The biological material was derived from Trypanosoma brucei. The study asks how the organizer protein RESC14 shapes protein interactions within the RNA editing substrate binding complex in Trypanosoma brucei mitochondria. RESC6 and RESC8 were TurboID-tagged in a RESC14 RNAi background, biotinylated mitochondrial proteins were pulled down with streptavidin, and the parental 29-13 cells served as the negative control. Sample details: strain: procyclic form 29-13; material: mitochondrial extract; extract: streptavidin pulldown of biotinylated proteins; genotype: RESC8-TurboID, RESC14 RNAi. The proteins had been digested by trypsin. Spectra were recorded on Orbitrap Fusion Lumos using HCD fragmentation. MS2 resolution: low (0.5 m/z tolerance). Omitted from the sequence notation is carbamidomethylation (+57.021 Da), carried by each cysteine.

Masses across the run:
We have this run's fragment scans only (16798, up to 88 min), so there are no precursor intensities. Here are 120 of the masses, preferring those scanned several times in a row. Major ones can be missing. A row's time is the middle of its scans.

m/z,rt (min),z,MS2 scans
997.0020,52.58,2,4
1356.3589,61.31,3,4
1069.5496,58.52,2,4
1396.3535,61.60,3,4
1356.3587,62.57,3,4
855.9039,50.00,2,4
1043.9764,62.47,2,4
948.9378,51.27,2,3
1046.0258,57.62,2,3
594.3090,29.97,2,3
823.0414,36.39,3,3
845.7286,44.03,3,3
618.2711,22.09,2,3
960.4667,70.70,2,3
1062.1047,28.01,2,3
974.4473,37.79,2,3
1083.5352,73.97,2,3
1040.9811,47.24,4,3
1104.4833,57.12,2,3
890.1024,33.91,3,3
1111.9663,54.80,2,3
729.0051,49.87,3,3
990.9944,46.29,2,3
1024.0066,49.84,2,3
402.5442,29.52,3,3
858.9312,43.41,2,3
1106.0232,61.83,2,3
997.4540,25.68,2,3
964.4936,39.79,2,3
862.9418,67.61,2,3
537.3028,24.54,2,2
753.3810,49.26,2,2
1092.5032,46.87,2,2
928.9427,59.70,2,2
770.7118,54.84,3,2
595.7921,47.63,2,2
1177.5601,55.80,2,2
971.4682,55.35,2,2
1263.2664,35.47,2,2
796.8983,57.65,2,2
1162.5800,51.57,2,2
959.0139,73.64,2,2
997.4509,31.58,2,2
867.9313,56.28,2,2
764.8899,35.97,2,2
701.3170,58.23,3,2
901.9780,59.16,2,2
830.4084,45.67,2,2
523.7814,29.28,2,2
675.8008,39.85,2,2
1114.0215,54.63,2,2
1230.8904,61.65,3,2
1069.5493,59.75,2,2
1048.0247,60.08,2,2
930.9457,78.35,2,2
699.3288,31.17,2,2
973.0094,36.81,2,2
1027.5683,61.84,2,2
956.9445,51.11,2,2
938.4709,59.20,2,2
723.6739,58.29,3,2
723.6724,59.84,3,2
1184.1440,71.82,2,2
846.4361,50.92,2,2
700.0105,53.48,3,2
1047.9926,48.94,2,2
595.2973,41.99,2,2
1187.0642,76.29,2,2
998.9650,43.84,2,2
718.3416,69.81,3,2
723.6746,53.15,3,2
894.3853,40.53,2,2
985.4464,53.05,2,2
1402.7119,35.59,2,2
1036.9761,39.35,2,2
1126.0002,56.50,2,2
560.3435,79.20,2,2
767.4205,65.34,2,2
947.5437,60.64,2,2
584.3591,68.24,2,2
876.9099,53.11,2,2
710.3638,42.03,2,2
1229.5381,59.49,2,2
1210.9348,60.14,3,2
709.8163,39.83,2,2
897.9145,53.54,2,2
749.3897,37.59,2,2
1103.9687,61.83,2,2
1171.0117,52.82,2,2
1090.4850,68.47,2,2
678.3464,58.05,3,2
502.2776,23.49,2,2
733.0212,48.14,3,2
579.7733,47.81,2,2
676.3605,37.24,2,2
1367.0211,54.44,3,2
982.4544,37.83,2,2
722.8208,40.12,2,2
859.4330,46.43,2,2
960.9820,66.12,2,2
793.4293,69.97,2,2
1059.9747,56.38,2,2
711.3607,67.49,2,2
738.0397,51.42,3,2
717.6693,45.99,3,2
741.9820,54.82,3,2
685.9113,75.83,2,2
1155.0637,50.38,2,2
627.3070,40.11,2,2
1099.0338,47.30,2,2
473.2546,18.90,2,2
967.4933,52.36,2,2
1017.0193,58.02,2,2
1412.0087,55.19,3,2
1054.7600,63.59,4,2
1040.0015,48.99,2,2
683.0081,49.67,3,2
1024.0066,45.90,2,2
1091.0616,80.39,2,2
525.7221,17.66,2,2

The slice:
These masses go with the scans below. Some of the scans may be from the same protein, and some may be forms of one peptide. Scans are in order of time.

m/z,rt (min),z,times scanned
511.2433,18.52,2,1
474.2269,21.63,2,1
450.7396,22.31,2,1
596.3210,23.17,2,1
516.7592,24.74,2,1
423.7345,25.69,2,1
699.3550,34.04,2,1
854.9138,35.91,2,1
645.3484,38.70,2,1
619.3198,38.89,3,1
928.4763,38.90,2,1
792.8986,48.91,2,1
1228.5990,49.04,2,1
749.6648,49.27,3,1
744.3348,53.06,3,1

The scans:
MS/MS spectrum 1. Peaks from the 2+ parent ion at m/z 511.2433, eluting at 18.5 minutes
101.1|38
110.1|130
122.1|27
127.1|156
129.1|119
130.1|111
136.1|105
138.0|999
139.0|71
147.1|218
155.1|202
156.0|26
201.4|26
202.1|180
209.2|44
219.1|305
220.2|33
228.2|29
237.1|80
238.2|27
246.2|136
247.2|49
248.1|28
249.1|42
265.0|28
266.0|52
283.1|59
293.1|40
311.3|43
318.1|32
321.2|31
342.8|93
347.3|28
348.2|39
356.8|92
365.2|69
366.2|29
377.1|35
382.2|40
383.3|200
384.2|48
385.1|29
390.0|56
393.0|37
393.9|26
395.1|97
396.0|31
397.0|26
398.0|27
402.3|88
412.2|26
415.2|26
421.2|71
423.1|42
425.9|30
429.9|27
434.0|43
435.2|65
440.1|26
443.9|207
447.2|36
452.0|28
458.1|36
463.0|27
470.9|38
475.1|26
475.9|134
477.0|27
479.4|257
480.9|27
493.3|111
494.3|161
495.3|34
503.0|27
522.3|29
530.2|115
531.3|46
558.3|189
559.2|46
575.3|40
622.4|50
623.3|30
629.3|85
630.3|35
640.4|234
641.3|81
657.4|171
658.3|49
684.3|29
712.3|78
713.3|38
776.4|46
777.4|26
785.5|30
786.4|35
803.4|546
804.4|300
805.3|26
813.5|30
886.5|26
Candidate: AM(ox)YEQHVK
Reliability: 99%
From: Uncharacterized protein (30M24.380, Q586P5)
Ions assigned: 110.1 is imm. H; 129.1 is y1-H2O; 136.1 is imm. Y; 147.1 is y1; 202.1 is b2-NH3; 219.1 is b2; 228.2 is y2-H2O; 246.2 is y2; 382.2 is b3; 383.3 is y3; 384.2 is y3 isotope; 402.3 is y6²⁺; 475.9 is y7²⁺; 493.3 is b4-H2O or y4-H2O; 494.3 is y4-NH3; 495.3 is y4-NH3 isotope; 622.4 is y5-H2O; 640.4 is y5; 641.3 is y5 isotope; 776.4 is b6; 777.4 is b6 isotope; 785.5 is y6-H2O; 786.4 is y6-NH3; 803.4 is y6; 804.4 is y6 isotope

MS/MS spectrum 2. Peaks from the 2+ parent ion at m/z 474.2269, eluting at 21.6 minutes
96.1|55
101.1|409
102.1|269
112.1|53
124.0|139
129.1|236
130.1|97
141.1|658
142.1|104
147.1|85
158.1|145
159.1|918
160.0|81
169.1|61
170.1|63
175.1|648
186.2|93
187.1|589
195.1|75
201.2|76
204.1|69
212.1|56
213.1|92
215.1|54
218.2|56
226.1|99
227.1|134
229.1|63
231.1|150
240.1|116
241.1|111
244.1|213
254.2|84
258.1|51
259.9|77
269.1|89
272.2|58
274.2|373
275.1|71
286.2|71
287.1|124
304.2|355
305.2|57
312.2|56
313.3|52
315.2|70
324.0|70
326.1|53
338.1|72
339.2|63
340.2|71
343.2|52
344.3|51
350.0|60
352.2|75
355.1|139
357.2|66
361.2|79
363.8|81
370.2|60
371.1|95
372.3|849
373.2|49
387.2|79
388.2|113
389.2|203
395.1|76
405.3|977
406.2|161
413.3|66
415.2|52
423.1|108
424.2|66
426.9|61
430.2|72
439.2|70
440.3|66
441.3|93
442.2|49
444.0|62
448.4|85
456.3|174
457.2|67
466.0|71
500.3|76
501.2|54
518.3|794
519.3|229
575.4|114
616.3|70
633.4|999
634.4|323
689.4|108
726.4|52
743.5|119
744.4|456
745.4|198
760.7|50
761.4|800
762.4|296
Candidate: GEQDLTER
Reliability: 99%
From: Uncharacterized protein (30M24.380, Q586P5)
Ions assigned: 158.1 is y1-NH3; 159.1 is a2; 169.1 is b2-H2O; 175.1 is y1; 187.1 is b2; 286.2 is y2-H2O; 287.1 is a3 or y2-NH3; 304.2 is y2; 315.2 is b3; 387.2 is y3-H2O; 388.2 is y3-NH3; 405.3 is y3; 406.2 is y3 isotope; 430.2 is b4; 500.3 is y4-H2O; 518.3 is y4; 519.3 is y4 isotope; 633.4 is y5; 634.4 is y5 isotope; 761.4 is y6; 762.4 is y6 isotope

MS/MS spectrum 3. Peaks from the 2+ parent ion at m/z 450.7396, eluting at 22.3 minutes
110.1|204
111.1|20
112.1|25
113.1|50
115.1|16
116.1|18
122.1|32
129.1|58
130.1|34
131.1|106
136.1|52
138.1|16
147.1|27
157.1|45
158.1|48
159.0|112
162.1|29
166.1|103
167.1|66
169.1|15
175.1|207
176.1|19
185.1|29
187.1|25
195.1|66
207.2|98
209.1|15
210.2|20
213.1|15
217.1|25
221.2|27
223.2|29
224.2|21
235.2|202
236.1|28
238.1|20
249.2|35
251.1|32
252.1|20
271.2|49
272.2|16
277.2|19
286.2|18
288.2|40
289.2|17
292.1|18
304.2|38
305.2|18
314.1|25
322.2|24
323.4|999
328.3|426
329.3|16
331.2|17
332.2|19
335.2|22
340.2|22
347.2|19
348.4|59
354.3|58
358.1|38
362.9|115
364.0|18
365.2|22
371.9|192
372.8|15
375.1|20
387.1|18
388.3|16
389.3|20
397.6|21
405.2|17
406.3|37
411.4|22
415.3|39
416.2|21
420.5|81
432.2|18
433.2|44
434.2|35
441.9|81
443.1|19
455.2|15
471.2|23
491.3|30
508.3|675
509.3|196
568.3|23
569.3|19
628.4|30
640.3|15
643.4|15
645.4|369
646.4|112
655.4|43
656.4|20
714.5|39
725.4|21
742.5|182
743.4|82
Candidate: ASPHGYIR
Reliability: 99%
From: Uncharacterized protein (30M24.380, Q586P5)
Ions assigned: 110.1 is imm. H; 131.1 is a2; 136.1 is imm. Y; 157.1 is y1-H2O; 159.0 is b2; 175.1 is y1; 271.2 is y2-NH3; 288.2 is y2; 323.4 is y5²⁺; 365.2 is a4; 371.9 is y6²⁺; 375.1 is b4-H2O; 441.9 is precursor-H2O²⁺; 491.3 is y4-NH3; 508.3 is y4; 509.3 is y4 isotope; 628.4 is y5-NH3; 645.4 is y5; 646.4 is y5 isotope; 725.4 is y6-NH3; 742.5 is y6; 743.4 is y6 isotope

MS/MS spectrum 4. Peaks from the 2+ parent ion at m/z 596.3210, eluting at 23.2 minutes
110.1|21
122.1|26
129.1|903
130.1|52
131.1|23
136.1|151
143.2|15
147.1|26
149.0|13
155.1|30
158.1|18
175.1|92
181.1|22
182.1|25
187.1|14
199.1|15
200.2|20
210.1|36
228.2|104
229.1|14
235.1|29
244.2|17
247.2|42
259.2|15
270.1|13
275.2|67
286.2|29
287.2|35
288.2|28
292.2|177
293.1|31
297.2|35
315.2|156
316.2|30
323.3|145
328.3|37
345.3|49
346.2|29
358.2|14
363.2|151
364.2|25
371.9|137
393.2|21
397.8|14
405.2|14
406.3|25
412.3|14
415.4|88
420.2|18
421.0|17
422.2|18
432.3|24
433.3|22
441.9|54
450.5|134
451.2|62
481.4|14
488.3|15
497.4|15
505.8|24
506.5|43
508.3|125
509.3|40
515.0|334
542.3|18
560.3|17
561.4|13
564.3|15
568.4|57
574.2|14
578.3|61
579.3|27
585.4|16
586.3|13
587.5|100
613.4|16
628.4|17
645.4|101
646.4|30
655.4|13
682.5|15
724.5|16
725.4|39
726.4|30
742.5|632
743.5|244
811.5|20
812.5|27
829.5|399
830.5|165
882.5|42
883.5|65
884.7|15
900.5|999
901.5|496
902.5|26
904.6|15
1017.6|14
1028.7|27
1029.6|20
Compared with scan 3, the neutral mass is about 291.16 Da heavier. Shared peaks include that scan's y1, y2, y4, y5, y5²⁺, y6 and y6²⁺.
Candidate: YKASPHGYIR
Reliability: 99%
From: Uncharacterized protein (30M24.380, Q586P5)
Ions assigned: 110.1 is imm. H; 175.1 is y1; 275.2 is b2-NH3; 288.2 is y2; 292.2 is b2; 323.3 is y5²⁺; 345.3 is b3-H2O; 363.2 is b3; 364.2 is b3 isotope; 371.9 is y6²⁺; 415.4 is y7²⁺; 432.3 is b4-H2O; 508.3 is y4; 509.3 is y4 isotope; 515.0 is y9²⁺; 587.5 is precursor-H2O²⁺; 645.4 is y5; 646.4 is y5 isotope; 725.4 is y6-NH3; 742.5 is y6; 743.5 is y6 isotope; 812.5 is y7-NH3; 829.5 is y7; 830.5 is y7 isotope; 882.5 is y8-H2O; 883.5 is y8-NH3; 884.7 is y8-NH3 isotope; 900.5 is y8; 901.5 is y8 isotope; 1028.7 is y9; 1029.6 is y9 isotope

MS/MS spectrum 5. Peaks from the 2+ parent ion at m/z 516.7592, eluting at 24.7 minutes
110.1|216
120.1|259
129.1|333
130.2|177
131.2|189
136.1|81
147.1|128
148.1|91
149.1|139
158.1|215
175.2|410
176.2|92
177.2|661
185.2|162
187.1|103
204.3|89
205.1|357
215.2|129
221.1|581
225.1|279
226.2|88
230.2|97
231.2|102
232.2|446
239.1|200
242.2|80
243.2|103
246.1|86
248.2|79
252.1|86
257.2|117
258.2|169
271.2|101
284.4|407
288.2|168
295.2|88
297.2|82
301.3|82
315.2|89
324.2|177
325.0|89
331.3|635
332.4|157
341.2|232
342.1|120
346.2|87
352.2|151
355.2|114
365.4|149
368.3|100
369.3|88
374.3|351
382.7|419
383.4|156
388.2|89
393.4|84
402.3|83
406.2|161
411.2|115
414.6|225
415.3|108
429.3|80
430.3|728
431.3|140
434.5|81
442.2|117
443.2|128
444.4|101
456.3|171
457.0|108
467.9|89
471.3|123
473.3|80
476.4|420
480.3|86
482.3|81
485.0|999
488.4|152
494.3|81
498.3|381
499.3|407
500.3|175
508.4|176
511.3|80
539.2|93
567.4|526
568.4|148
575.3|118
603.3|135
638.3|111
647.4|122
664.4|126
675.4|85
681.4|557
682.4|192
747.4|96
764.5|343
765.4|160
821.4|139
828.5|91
Candidate: GFM(ox)NHVVGR
Reliability: 99%
From: Uncharacterized protein (30M24.380, Q586P5)
Ions assigned: 110.1 is imm. H; 120.1 is imm. F; 158.1 is y1-NH3; 175.2 is y1; 177.2 is a2; 187.1 is b2-H2O; 205.1 is b2; 215.2 is y2-NH3; 232.2 is y2; 284.4 is y5²⁺; 324.2 is a3; 331.3 is y3; 352.2 is b3; 430.3 is y4; 431.3 is y4 isotope; 567.4 is y5; 568.4 is y5 isotope; 603.3 is b5; 664.4 is y6-NH3; 681.4 is y6; 682.4 is y6 isotope; 828.5 is y7

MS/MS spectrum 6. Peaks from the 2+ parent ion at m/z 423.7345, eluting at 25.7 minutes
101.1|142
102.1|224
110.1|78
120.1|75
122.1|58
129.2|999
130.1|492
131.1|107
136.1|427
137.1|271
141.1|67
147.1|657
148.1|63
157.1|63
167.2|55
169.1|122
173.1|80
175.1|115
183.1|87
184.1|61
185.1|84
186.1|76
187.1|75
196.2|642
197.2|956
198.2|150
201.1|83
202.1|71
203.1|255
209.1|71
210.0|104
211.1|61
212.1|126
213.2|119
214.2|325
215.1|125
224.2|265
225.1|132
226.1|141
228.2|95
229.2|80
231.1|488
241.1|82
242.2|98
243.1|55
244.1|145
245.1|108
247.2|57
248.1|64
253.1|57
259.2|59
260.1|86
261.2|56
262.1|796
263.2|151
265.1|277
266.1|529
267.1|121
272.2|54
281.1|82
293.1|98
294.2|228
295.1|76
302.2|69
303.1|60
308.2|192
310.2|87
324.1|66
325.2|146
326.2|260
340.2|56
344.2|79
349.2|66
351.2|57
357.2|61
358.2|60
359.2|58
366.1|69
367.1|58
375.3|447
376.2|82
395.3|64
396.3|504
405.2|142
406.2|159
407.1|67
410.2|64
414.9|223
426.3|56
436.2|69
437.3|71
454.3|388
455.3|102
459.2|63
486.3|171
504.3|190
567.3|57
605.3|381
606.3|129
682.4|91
Candidate: QITEIDK
Reliability: 99%
From: Uncharacterized protein (30M24.380, Q586P5)
Ions assigned: 101.1 is a1; 129.2 is y1-H2O; 147.1 is y1; 214.2 is a2; 224.2 is b2-H2O; 242.2 is b2; 262.1 is y2; 325.2 is b3-H2O; 326.2 is b3-NH3; 357.2 is y3-H2O; 375.3 is y3; 376.2 is y3 isotope; 414.9 is precursor-H2O²⁺; 454.3 is b4-H2O; 455.3 is b4-H2O isotope; 504.3 is y4; 567.3 is b5-H2O; 605.3 is y5; 606.3 is y5 isotope; 682.4 is b6-H2O

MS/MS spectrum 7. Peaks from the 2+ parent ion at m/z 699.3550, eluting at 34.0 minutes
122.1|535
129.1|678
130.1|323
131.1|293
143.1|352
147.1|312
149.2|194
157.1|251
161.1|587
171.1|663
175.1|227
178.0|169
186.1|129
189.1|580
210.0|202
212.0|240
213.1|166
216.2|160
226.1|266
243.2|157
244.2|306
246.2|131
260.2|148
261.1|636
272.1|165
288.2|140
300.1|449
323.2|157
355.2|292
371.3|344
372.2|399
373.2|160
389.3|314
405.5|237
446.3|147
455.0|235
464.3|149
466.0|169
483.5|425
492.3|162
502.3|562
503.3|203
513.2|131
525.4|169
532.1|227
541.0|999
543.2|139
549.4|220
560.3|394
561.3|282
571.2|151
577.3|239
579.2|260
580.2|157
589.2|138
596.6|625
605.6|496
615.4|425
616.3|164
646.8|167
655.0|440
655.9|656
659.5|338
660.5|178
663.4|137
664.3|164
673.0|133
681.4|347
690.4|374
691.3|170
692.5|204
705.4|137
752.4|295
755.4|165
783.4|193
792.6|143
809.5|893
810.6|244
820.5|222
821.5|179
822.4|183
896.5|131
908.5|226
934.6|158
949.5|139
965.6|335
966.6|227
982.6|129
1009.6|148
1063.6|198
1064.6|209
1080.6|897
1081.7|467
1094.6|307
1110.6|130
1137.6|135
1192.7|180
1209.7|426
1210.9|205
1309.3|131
Candidate: STEN(deam)GVGHLLQNK
Reliability: 95%
From: Uncharacterized protein (30M24.380, Q586P5)
Ions assigned: 129.1 is y1-H2O; 147.1 is y1; 161.1 is a2; 171.1 is b2-H2O; 189.1 is b2; 243.2 is y2-H2O; 261.1 is y2; 300.1 is b3-H2O; 371.3 is y3-H2O; 389.3 is y3; 405.5 is y7²⁺; 455.0 is y8²⁺; 483.5 is y9²⁺; 502.3 is y4; 503.3 is y4 isotope; 541.0 is y10²⁺; 589.2 is b6; 605.6 is y11²⁺; 615.4 is y5; 616.3 is y5 isotope; 655.9 is y12²⁺; 690.4 is precursor-H2O²⁺; 752.4 is y6; 755.4 is a8; 783.4 is b8; 809.5 is y7; 810.6 is y7 isotope; 896.5 is b9; 908.5 is y8; 965.6 is y9; 966.6 is y9 isotope; 1009.6 is b10; 1063.6 is y10-NH3; 1080.6 is y10; 1081.7 is y10 isotope; 1137.6 is b11; 1209.7 is y11; 1210.9 is y11 isotope

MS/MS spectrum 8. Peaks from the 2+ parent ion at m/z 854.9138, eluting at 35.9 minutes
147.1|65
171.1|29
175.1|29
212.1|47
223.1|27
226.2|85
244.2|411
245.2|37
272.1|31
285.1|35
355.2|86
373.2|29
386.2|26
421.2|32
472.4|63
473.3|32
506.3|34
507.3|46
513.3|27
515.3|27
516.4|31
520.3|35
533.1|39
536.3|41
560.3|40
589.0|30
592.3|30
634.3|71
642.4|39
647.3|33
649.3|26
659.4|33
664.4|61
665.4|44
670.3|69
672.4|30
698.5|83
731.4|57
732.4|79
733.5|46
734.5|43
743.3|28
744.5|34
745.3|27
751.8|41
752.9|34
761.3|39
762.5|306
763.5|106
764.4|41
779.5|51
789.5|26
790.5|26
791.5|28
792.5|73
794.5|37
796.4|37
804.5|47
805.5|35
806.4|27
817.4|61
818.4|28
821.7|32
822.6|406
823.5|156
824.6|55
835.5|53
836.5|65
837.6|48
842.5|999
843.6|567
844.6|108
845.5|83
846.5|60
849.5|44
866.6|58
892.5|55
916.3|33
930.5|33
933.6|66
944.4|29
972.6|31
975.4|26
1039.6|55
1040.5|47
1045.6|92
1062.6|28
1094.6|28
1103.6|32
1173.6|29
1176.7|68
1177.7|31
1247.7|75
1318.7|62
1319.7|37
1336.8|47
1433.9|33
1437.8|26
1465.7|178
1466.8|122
Candidate: TSNTEHFLDKYEPK
Reliability: 99%
From: Uncharacterized protein (30M24.380, Q586P5)
Ions assigned: 147.1 is y1; 171.1 is b2-H2O; 226.2 is y2-H2O; 244.2 is y2; 285.1 is b3-H2O; 355.2 is y3-H2O; 373.2 is y3; 386.2 is b4-H2O; 515.3 is b5-H2O; 520.3 is y8²⁺; 536.3 is y4; 642.4 is a6; 664.4 is y5; 670.3 is b6; 762.5 is y6-NH3; 763.5 is y6-NH3 isotope; 779.5 is y6; 817.4 is b7; 818.4 is b7 isotope; 892.5 is y7; 930.5 is b8; 1039.6 is y8; 1045.6 is b9; 1173.6 is b10; 1176.7 is y9; 1177.7 is y9 isotope; 1318.7 is b11-H2O; 1336.8 is b11; 1465.7 is b12; 1466.8 is b12 isotope

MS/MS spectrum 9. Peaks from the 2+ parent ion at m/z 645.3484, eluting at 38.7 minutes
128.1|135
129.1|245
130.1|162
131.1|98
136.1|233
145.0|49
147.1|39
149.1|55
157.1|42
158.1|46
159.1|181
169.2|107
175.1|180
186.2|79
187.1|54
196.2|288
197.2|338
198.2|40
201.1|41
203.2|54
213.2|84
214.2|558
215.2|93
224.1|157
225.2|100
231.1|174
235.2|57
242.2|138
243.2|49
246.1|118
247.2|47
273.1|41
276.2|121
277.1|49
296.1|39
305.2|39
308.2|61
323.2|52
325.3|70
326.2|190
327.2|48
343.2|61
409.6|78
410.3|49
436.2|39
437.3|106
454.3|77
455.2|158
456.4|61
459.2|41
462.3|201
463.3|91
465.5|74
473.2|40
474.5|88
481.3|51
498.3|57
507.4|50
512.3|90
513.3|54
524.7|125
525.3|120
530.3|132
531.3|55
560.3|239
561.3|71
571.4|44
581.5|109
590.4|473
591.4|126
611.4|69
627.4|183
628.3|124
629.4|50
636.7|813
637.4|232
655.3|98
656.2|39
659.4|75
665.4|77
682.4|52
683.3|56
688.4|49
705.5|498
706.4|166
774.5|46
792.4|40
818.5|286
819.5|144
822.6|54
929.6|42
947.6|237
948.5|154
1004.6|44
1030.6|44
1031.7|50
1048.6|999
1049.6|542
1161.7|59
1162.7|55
Against scan 6, this peptide measures about 443.23 Da heavier. The peaks in common include scan 6's b2. Moved by the same mass: that scan's y1 to 590.4 (y4 here), y2 to 705.5 (y5 here), y3 to 818.5 (y6 here), y4 to 947.6 (y7 here), y5 to 1048.6 (y8 here).
Candidate: QITEIDKWTR
Reliability: 99%
From: Uncharacterized protein (30M24.380, Q586P5)
Ions assigned: 158.1 is y1-NH3; 159.1 is imm. W; 175.1 is y1; 214.2 is a2; 224.1 is b2-H2O; 242.2 is b2; 276.2 is y2; 325.3 is b3-H2O; 326.2 is b3-NH3; 343.2 is b3; 454.3 is b4-H2O; 455.2 is b4-NH3; 456.4 is b4-NH3 isotope; 462.3 is y3; 474.5 is y7²⁺; 581.5 is y9²⁺; 590.4 is y4; 591.4 is y4 isotope; 636.7 is precursor-H2O²⁺; 682.4 is b6-H2O; 683.3 is b6-NH3; 688.4 is y5-NH3; 705.5 is y5; 706.4 is y5 isotope; 818.5 is y6; 819.5 is y6 isotope; 929.6 is y7-H2O; 947.6 is y7; 948.5 is y7 isotope; 1030.6 is y8-H2O; 1031.7 is y8-NH3; 1048.6 is y8; 1049.6 is y8 isotope; 1161.7 is y9

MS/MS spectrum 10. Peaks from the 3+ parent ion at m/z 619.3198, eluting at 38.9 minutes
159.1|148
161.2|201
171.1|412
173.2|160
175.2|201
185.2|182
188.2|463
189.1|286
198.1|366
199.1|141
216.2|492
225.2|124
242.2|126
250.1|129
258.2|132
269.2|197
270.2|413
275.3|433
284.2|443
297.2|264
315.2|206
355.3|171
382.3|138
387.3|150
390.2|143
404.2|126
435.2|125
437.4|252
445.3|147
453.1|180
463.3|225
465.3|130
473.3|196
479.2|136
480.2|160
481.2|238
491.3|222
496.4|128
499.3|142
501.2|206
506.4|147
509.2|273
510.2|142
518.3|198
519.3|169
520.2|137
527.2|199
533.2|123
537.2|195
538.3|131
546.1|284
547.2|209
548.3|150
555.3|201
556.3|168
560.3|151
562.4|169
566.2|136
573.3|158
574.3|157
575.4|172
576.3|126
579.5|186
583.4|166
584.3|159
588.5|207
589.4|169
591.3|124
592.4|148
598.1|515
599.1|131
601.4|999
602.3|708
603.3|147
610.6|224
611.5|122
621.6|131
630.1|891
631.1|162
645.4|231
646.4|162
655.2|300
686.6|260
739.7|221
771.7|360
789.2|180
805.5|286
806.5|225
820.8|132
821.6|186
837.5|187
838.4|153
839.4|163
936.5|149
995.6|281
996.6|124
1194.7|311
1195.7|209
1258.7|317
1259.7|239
Candidate: NTVGLLPAHM(ox)WETDKK
Reliability: 99%
From: Uncharacterized protein (30M24.380, Q586P5)
Ions assigned: 159.1 is imm. W; 188.2 is a2; 198.1 is b2-H2O; 216.2 is b2; 275.3 is y2; 297.2 is b3-H2O; 315.2 is b3; 390.2 is y3; 473.3 is y4-H2O; 491.3 is y4; 546.1 is y8²⁺; 630.1 is y10²⁺; 686.6 is y11²⁺; 771.7 is y13²⁺; 1258.7 is y10; 1259.7 is y10 isotope

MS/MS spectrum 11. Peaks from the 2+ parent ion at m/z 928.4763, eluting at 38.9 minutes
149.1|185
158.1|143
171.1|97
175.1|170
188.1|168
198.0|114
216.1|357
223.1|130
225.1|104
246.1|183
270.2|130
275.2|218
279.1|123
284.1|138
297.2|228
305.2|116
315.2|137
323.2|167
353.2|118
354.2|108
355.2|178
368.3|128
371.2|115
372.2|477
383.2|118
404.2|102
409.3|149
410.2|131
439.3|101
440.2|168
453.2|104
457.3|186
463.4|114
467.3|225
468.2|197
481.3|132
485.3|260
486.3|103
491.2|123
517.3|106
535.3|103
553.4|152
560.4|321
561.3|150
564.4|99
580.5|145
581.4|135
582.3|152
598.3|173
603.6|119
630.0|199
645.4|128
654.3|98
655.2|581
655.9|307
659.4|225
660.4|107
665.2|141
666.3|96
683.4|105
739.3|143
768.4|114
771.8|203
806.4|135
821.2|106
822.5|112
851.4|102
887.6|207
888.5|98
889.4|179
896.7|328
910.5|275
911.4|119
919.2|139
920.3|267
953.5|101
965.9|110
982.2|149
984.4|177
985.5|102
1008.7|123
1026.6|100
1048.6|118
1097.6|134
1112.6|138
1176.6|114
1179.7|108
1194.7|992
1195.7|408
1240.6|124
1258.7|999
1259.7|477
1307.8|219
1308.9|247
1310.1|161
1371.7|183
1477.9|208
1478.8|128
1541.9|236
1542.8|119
The same neutral mass as scan 10, in a different charge state and at about the same time. Shared peaks include scan 10's b2, b3, y2, y4, y10 and y10²⁺.
Candidate: NTVGLLPAHM(ox)WETDKK
Reliability: 98%
From: Uncharacterized protein (30M24.380, Q586P5)
Ions assigned: 188.1 is a2; 198.0 is b2-H2O; 216.1 is b2; 275.2 is y2; 297.2 is b3-H2O; 315.2 is b3; 355.2 is b4-NH3; 372.2 is b4; 457.3 is a5; 467.3 is b5-H2O; 485.3 is b5; 486.3 is b5 isotope; 491.2 is y4; 580.5 is b6-H2O; 598.3 is b6; 630.0 is y10²⁺; 806.4 is y6; 821.2 is y14²⁺; 953.5 is y7; 1240.6 is y10-H2O; 1258.7 is y10; 1259.7 is y10 isotope; 1371.7 is y11; 1541.9 is y13; 1542.8 is y13 isotope

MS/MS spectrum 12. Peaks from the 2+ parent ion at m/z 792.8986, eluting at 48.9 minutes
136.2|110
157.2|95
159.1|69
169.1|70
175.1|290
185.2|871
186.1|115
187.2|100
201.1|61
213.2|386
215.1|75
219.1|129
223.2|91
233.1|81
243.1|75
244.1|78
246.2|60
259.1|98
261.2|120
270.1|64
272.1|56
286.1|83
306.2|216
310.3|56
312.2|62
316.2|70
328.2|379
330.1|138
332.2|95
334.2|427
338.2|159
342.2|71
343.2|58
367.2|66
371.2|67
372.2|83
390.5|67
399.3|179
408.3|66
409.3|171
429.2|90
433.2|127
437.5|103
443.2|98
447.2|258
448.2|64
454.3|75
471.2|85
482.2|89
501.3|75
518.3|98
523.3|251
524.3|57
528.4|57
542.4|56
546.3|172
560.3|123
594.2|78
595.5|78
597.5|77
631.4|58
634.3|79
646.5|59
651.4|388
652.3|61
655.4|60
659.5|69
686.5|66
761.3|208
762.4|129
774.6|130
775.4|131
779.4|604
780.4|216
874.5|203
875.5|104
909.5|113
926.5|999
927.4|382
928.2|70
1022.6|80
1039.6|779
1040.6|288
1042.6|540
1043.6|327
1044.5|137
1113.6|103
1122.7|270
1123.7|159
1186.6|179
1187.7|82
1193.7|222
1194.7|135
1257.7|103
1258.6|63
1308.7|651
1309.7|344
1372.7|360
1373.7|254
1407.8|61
Candidate: IVDAM(ox)LFQQNAYR
Reliability: 99%
From: Uncharacterized protein (30M24.380, Q586P5)
Ions assigned: 136.2 is imm. Y; 157.2 is y1-H2O; 175.1 is y1; 185.2 is a2; 213.2 is b2; 310.3 is b3-H2O; 328.2 is b3; 338.2 is y2; 371.2 is a4; 390.5 is y6²⁺; 399.3 is b4; 409.3 is y3; 518.3 is a5; 523.3 is y4; 524.3 is y4 isotope; 528.4 is b5-H2O; 546.3 is b5; 631.4 is a6; 634.3 is y5-NH3; 651.4 is y5; 652.3 is y5 isotope; 659.5 is b6; 779.4 is y6; 780.4 is y6 isotope; 909.5 is y7-NH3; 926.5 is y7; 927.4 is y7 isotope; 1022.6 is y8-NH3; 1039.6 is y8; 1040.6 is y8 isotope; 1186.6 is y9; 1187.7 is y9 isotope; 1257.7 is y10; 1258.6 is y10 isotope; 1372.7 is y11; 1373.7 is y11 isotope

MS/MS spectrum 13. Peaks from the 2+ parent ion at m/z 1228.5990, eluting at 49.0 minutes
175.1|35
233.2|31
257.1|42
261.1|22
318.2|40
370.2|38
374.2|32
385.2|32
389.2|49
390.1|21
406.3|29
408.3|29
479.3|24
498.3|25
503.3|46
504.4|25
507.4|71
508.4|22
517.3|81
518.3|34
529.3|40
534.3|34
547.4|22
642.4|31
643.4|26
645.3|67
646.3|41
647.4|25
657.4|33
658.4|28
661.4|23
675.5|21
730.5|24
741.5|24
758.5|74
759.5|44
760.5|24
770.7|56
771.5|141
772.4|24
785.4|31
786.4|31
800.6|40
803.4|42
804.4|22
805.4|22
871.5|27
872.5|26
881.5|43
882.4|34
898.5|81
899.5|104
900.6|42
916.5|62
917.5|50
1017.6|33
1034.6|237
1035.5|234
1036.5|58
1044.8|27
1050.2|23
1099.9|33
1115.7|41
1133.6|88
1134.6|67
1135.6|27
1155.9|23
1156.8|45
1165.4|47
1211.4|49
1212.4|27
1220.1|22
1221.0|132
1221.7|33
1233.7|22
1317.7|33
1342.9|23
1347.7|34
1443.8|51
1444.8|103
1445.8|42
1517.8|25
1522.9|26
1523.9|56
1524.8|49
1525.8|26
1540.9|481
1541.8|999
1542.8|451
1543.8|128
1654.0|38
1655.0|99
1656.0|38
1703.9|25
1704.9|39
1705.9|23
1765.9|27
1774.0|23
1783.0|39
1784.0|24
Candidate: GTPYGAQQLPPNVVPSSMEEAQR
Reliability: 90%
From: Uncharacterized protein (30M24.380, Q586P5)
Ions assigned: 175.1 is y1; 374.2 is y3; 503.3 is y4; 529.3 is b6-H2O; 547.4 is b6; 657.4 is b7-H2O; 675.5 is b7; 785.4 is b8-H2O; 786.4 is b8-NH3; 803.4 is b8; 804.4 is b8 isotope; 898.5 is b9-H2O; 899.5 is b9-NH3; 900.6 is b9-NH3 isotope; 916.5 is b9; 1034.6 is y9; 1115.7 is y10-H2O; 1133.6 is y10; 1134.6 is y10 isotope; 1443.8 is y13; 1522.9 is y14-H2O; 1523.9 is y14-NH3; 1524.8 is y14-NH3 isotope; 1540.9 is y14; 1654.0 is y15

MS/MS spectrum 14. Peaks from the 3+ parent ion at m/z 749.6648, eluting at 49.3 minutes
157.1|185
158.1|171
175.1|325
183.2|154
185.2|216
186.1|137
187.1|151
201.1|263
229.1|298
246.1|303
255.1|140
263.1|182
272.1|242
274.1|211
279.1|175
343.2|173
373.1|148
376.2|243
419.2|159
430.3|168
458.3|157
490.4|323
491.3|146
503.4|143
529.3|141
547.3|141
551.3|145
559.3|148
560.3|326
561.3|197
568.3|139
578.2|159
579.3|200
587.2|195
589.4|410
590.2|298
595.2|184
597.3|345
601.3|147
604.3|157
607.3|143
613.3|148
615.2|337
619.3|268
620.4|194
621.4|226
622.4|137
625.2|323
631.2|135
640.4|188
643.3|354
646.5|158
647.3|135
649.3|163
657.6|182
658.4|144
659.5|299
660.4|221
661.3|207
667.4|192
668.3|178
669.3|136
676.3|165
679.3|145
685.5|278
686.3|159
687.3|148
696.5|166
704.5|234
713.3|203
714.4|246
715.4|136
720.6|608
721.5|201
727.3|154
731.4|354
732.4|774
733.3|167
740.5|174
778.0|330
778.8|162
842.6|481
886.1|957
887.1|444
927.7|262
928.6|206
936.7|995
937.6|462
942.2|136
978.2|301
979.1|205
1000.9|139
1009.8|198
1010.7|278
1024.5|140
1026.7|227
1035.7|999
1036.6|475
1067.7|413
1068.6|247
Candidate: IDM(ox)TSEDFDRCELEAFPR
Reliability: 99%
From: Uncharacterized protein (30M24.380, Q586P5)
Ions assigned: 175.1 is y1; 201.1 is a2; 229.1 is b2; 272.1 is y2; 376.2 is b3; 419.2 is y3; 490.4 is y4; 589.4 is y9²⁺; 619.3 is y5; 720.6 is y11²⁺; 732.4 is y6; 733.3 is y6 isotope; 778.0 is y12²⁺; 842.6 is y13²⁺; 886.1 is y14²⁺; 936.7 is y15²⁺; 1067.7 is y17²⁺

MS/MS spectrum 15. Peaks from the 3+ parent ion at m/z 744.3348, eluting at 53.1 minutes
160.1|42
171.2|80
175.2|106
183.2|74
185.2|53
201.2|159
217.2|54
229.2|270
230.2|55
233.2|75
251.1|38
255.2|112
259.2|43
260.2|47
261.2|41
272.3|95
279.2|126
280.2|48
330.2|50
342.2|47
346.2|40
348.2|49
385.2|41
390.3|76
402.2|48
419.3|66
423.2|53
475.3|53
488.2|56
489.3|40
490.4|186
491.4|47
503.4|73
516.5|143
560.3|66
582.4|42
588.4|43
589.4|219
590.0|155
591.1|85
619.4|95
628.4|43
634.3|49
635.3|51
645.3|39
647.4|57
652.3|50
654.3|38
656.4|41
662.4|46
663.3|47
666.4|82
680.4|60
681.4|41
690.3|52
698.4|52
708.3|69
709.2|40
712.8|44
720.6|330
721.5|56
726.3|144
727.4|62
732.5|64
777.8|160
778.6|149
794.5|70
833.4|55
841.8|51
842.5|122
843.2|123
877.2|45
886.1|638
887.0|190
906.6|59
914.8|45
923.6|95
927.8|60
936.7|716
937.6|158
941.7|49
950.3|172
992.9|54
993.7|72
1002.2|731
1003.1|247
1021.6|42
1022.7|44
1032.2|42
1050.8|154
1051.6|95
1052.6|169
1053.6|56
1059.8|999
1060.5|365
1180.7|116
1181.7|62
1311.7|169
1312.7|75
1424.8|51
Compared with scan 14, this peptide measures about 15.99 Da lighter. Recurring here: that scan's y5, y6, y9²⁺, y11²⁺, y12²⁺, y13²⁺, y14²⁺ and y15²⁺. Shifted by that mass, divided by the ion's charge: scan 14's y17²⁺ to 1059.8.
Candidate: IDMTSEDFDRCELEAFPR
Reliability: 99%
From: Uncharacterized protein (30M24.380, Q586P5)
Ions assigned: 175.2 is y1; 201.2 is a2; 229.2 is b2; 255.2 is y2-NH3; 272.3 is y2; 342.2 is b3-H2O; 402.2 is y3-NH3; 419.3 is y3; 490.4 is y4; 491.4 is y4 isotope; 589.4 is y9²⁺; 619.4 is y5; 720.6 is y11²⁺; 732.5 is y6; 777.8 is y12²⁺; 842.5 is y13²⁺; 886.1 is y14²⁺; 936.7 is y15²⁺; 1002.2 is y16²⁺; 1021.6 is y8; 1050.8 is y17-H2O²⁺ or y17-NH3²⁺; 1059.8 is y17²⁺

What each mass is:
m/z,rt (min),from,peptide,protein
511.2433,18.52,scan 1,AM(ox)YEQHVK,30M24.380
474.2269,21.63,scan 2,GEQDLTER,30M24.380
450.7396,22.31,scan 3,ASPHGYIR,30M24.380
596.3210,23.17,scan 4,YKASPHGYIR,30M24.380
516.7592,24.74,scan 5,GFM(ox)NHVVGR,30M24.380
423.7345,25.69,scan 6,QITEIDK,30M24.380
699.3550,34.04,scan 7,STEN(deam)GVGHLLQNK,30M24.380
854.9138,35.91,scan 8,TSNTEHFLDKYEPK,30M24.380
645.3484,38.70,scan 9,QITEIDKWTR,30M24.380
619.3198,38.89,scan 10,NTVGLLPAHM(ox)WETDKK,30M24.380
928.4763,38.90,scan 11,NTVGLLPAHM(ox)WETDKK,30M24.380
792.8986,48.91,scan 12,IVDAM(ox)LFQQNAYR,30M24.380
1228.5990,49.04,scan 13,GTPYGAQQLPPNVVPSSMEEAQR,30M24.380
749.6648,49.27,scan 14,IDM(ox)TSEDFDRCELEAFPR,30M24.380
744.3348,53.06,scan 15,IDMTSEDFDRCELEAFPR,30M24.380

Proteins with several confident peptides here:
- Scans 1, 2, 3, 4, 5, 6, 7, 8, 9, 10, 11, 12, 13, 14 and 15: 13 peptides of Uncharacterized protein (30M24.380, Q586P5). These scans cover residues 294-316, 407-419, 434-446, 459-466, 666-674, 698-705, 807-824, 976-989, 1004-1013, 1081-1090 and 1140-1155 of its 1181 residues.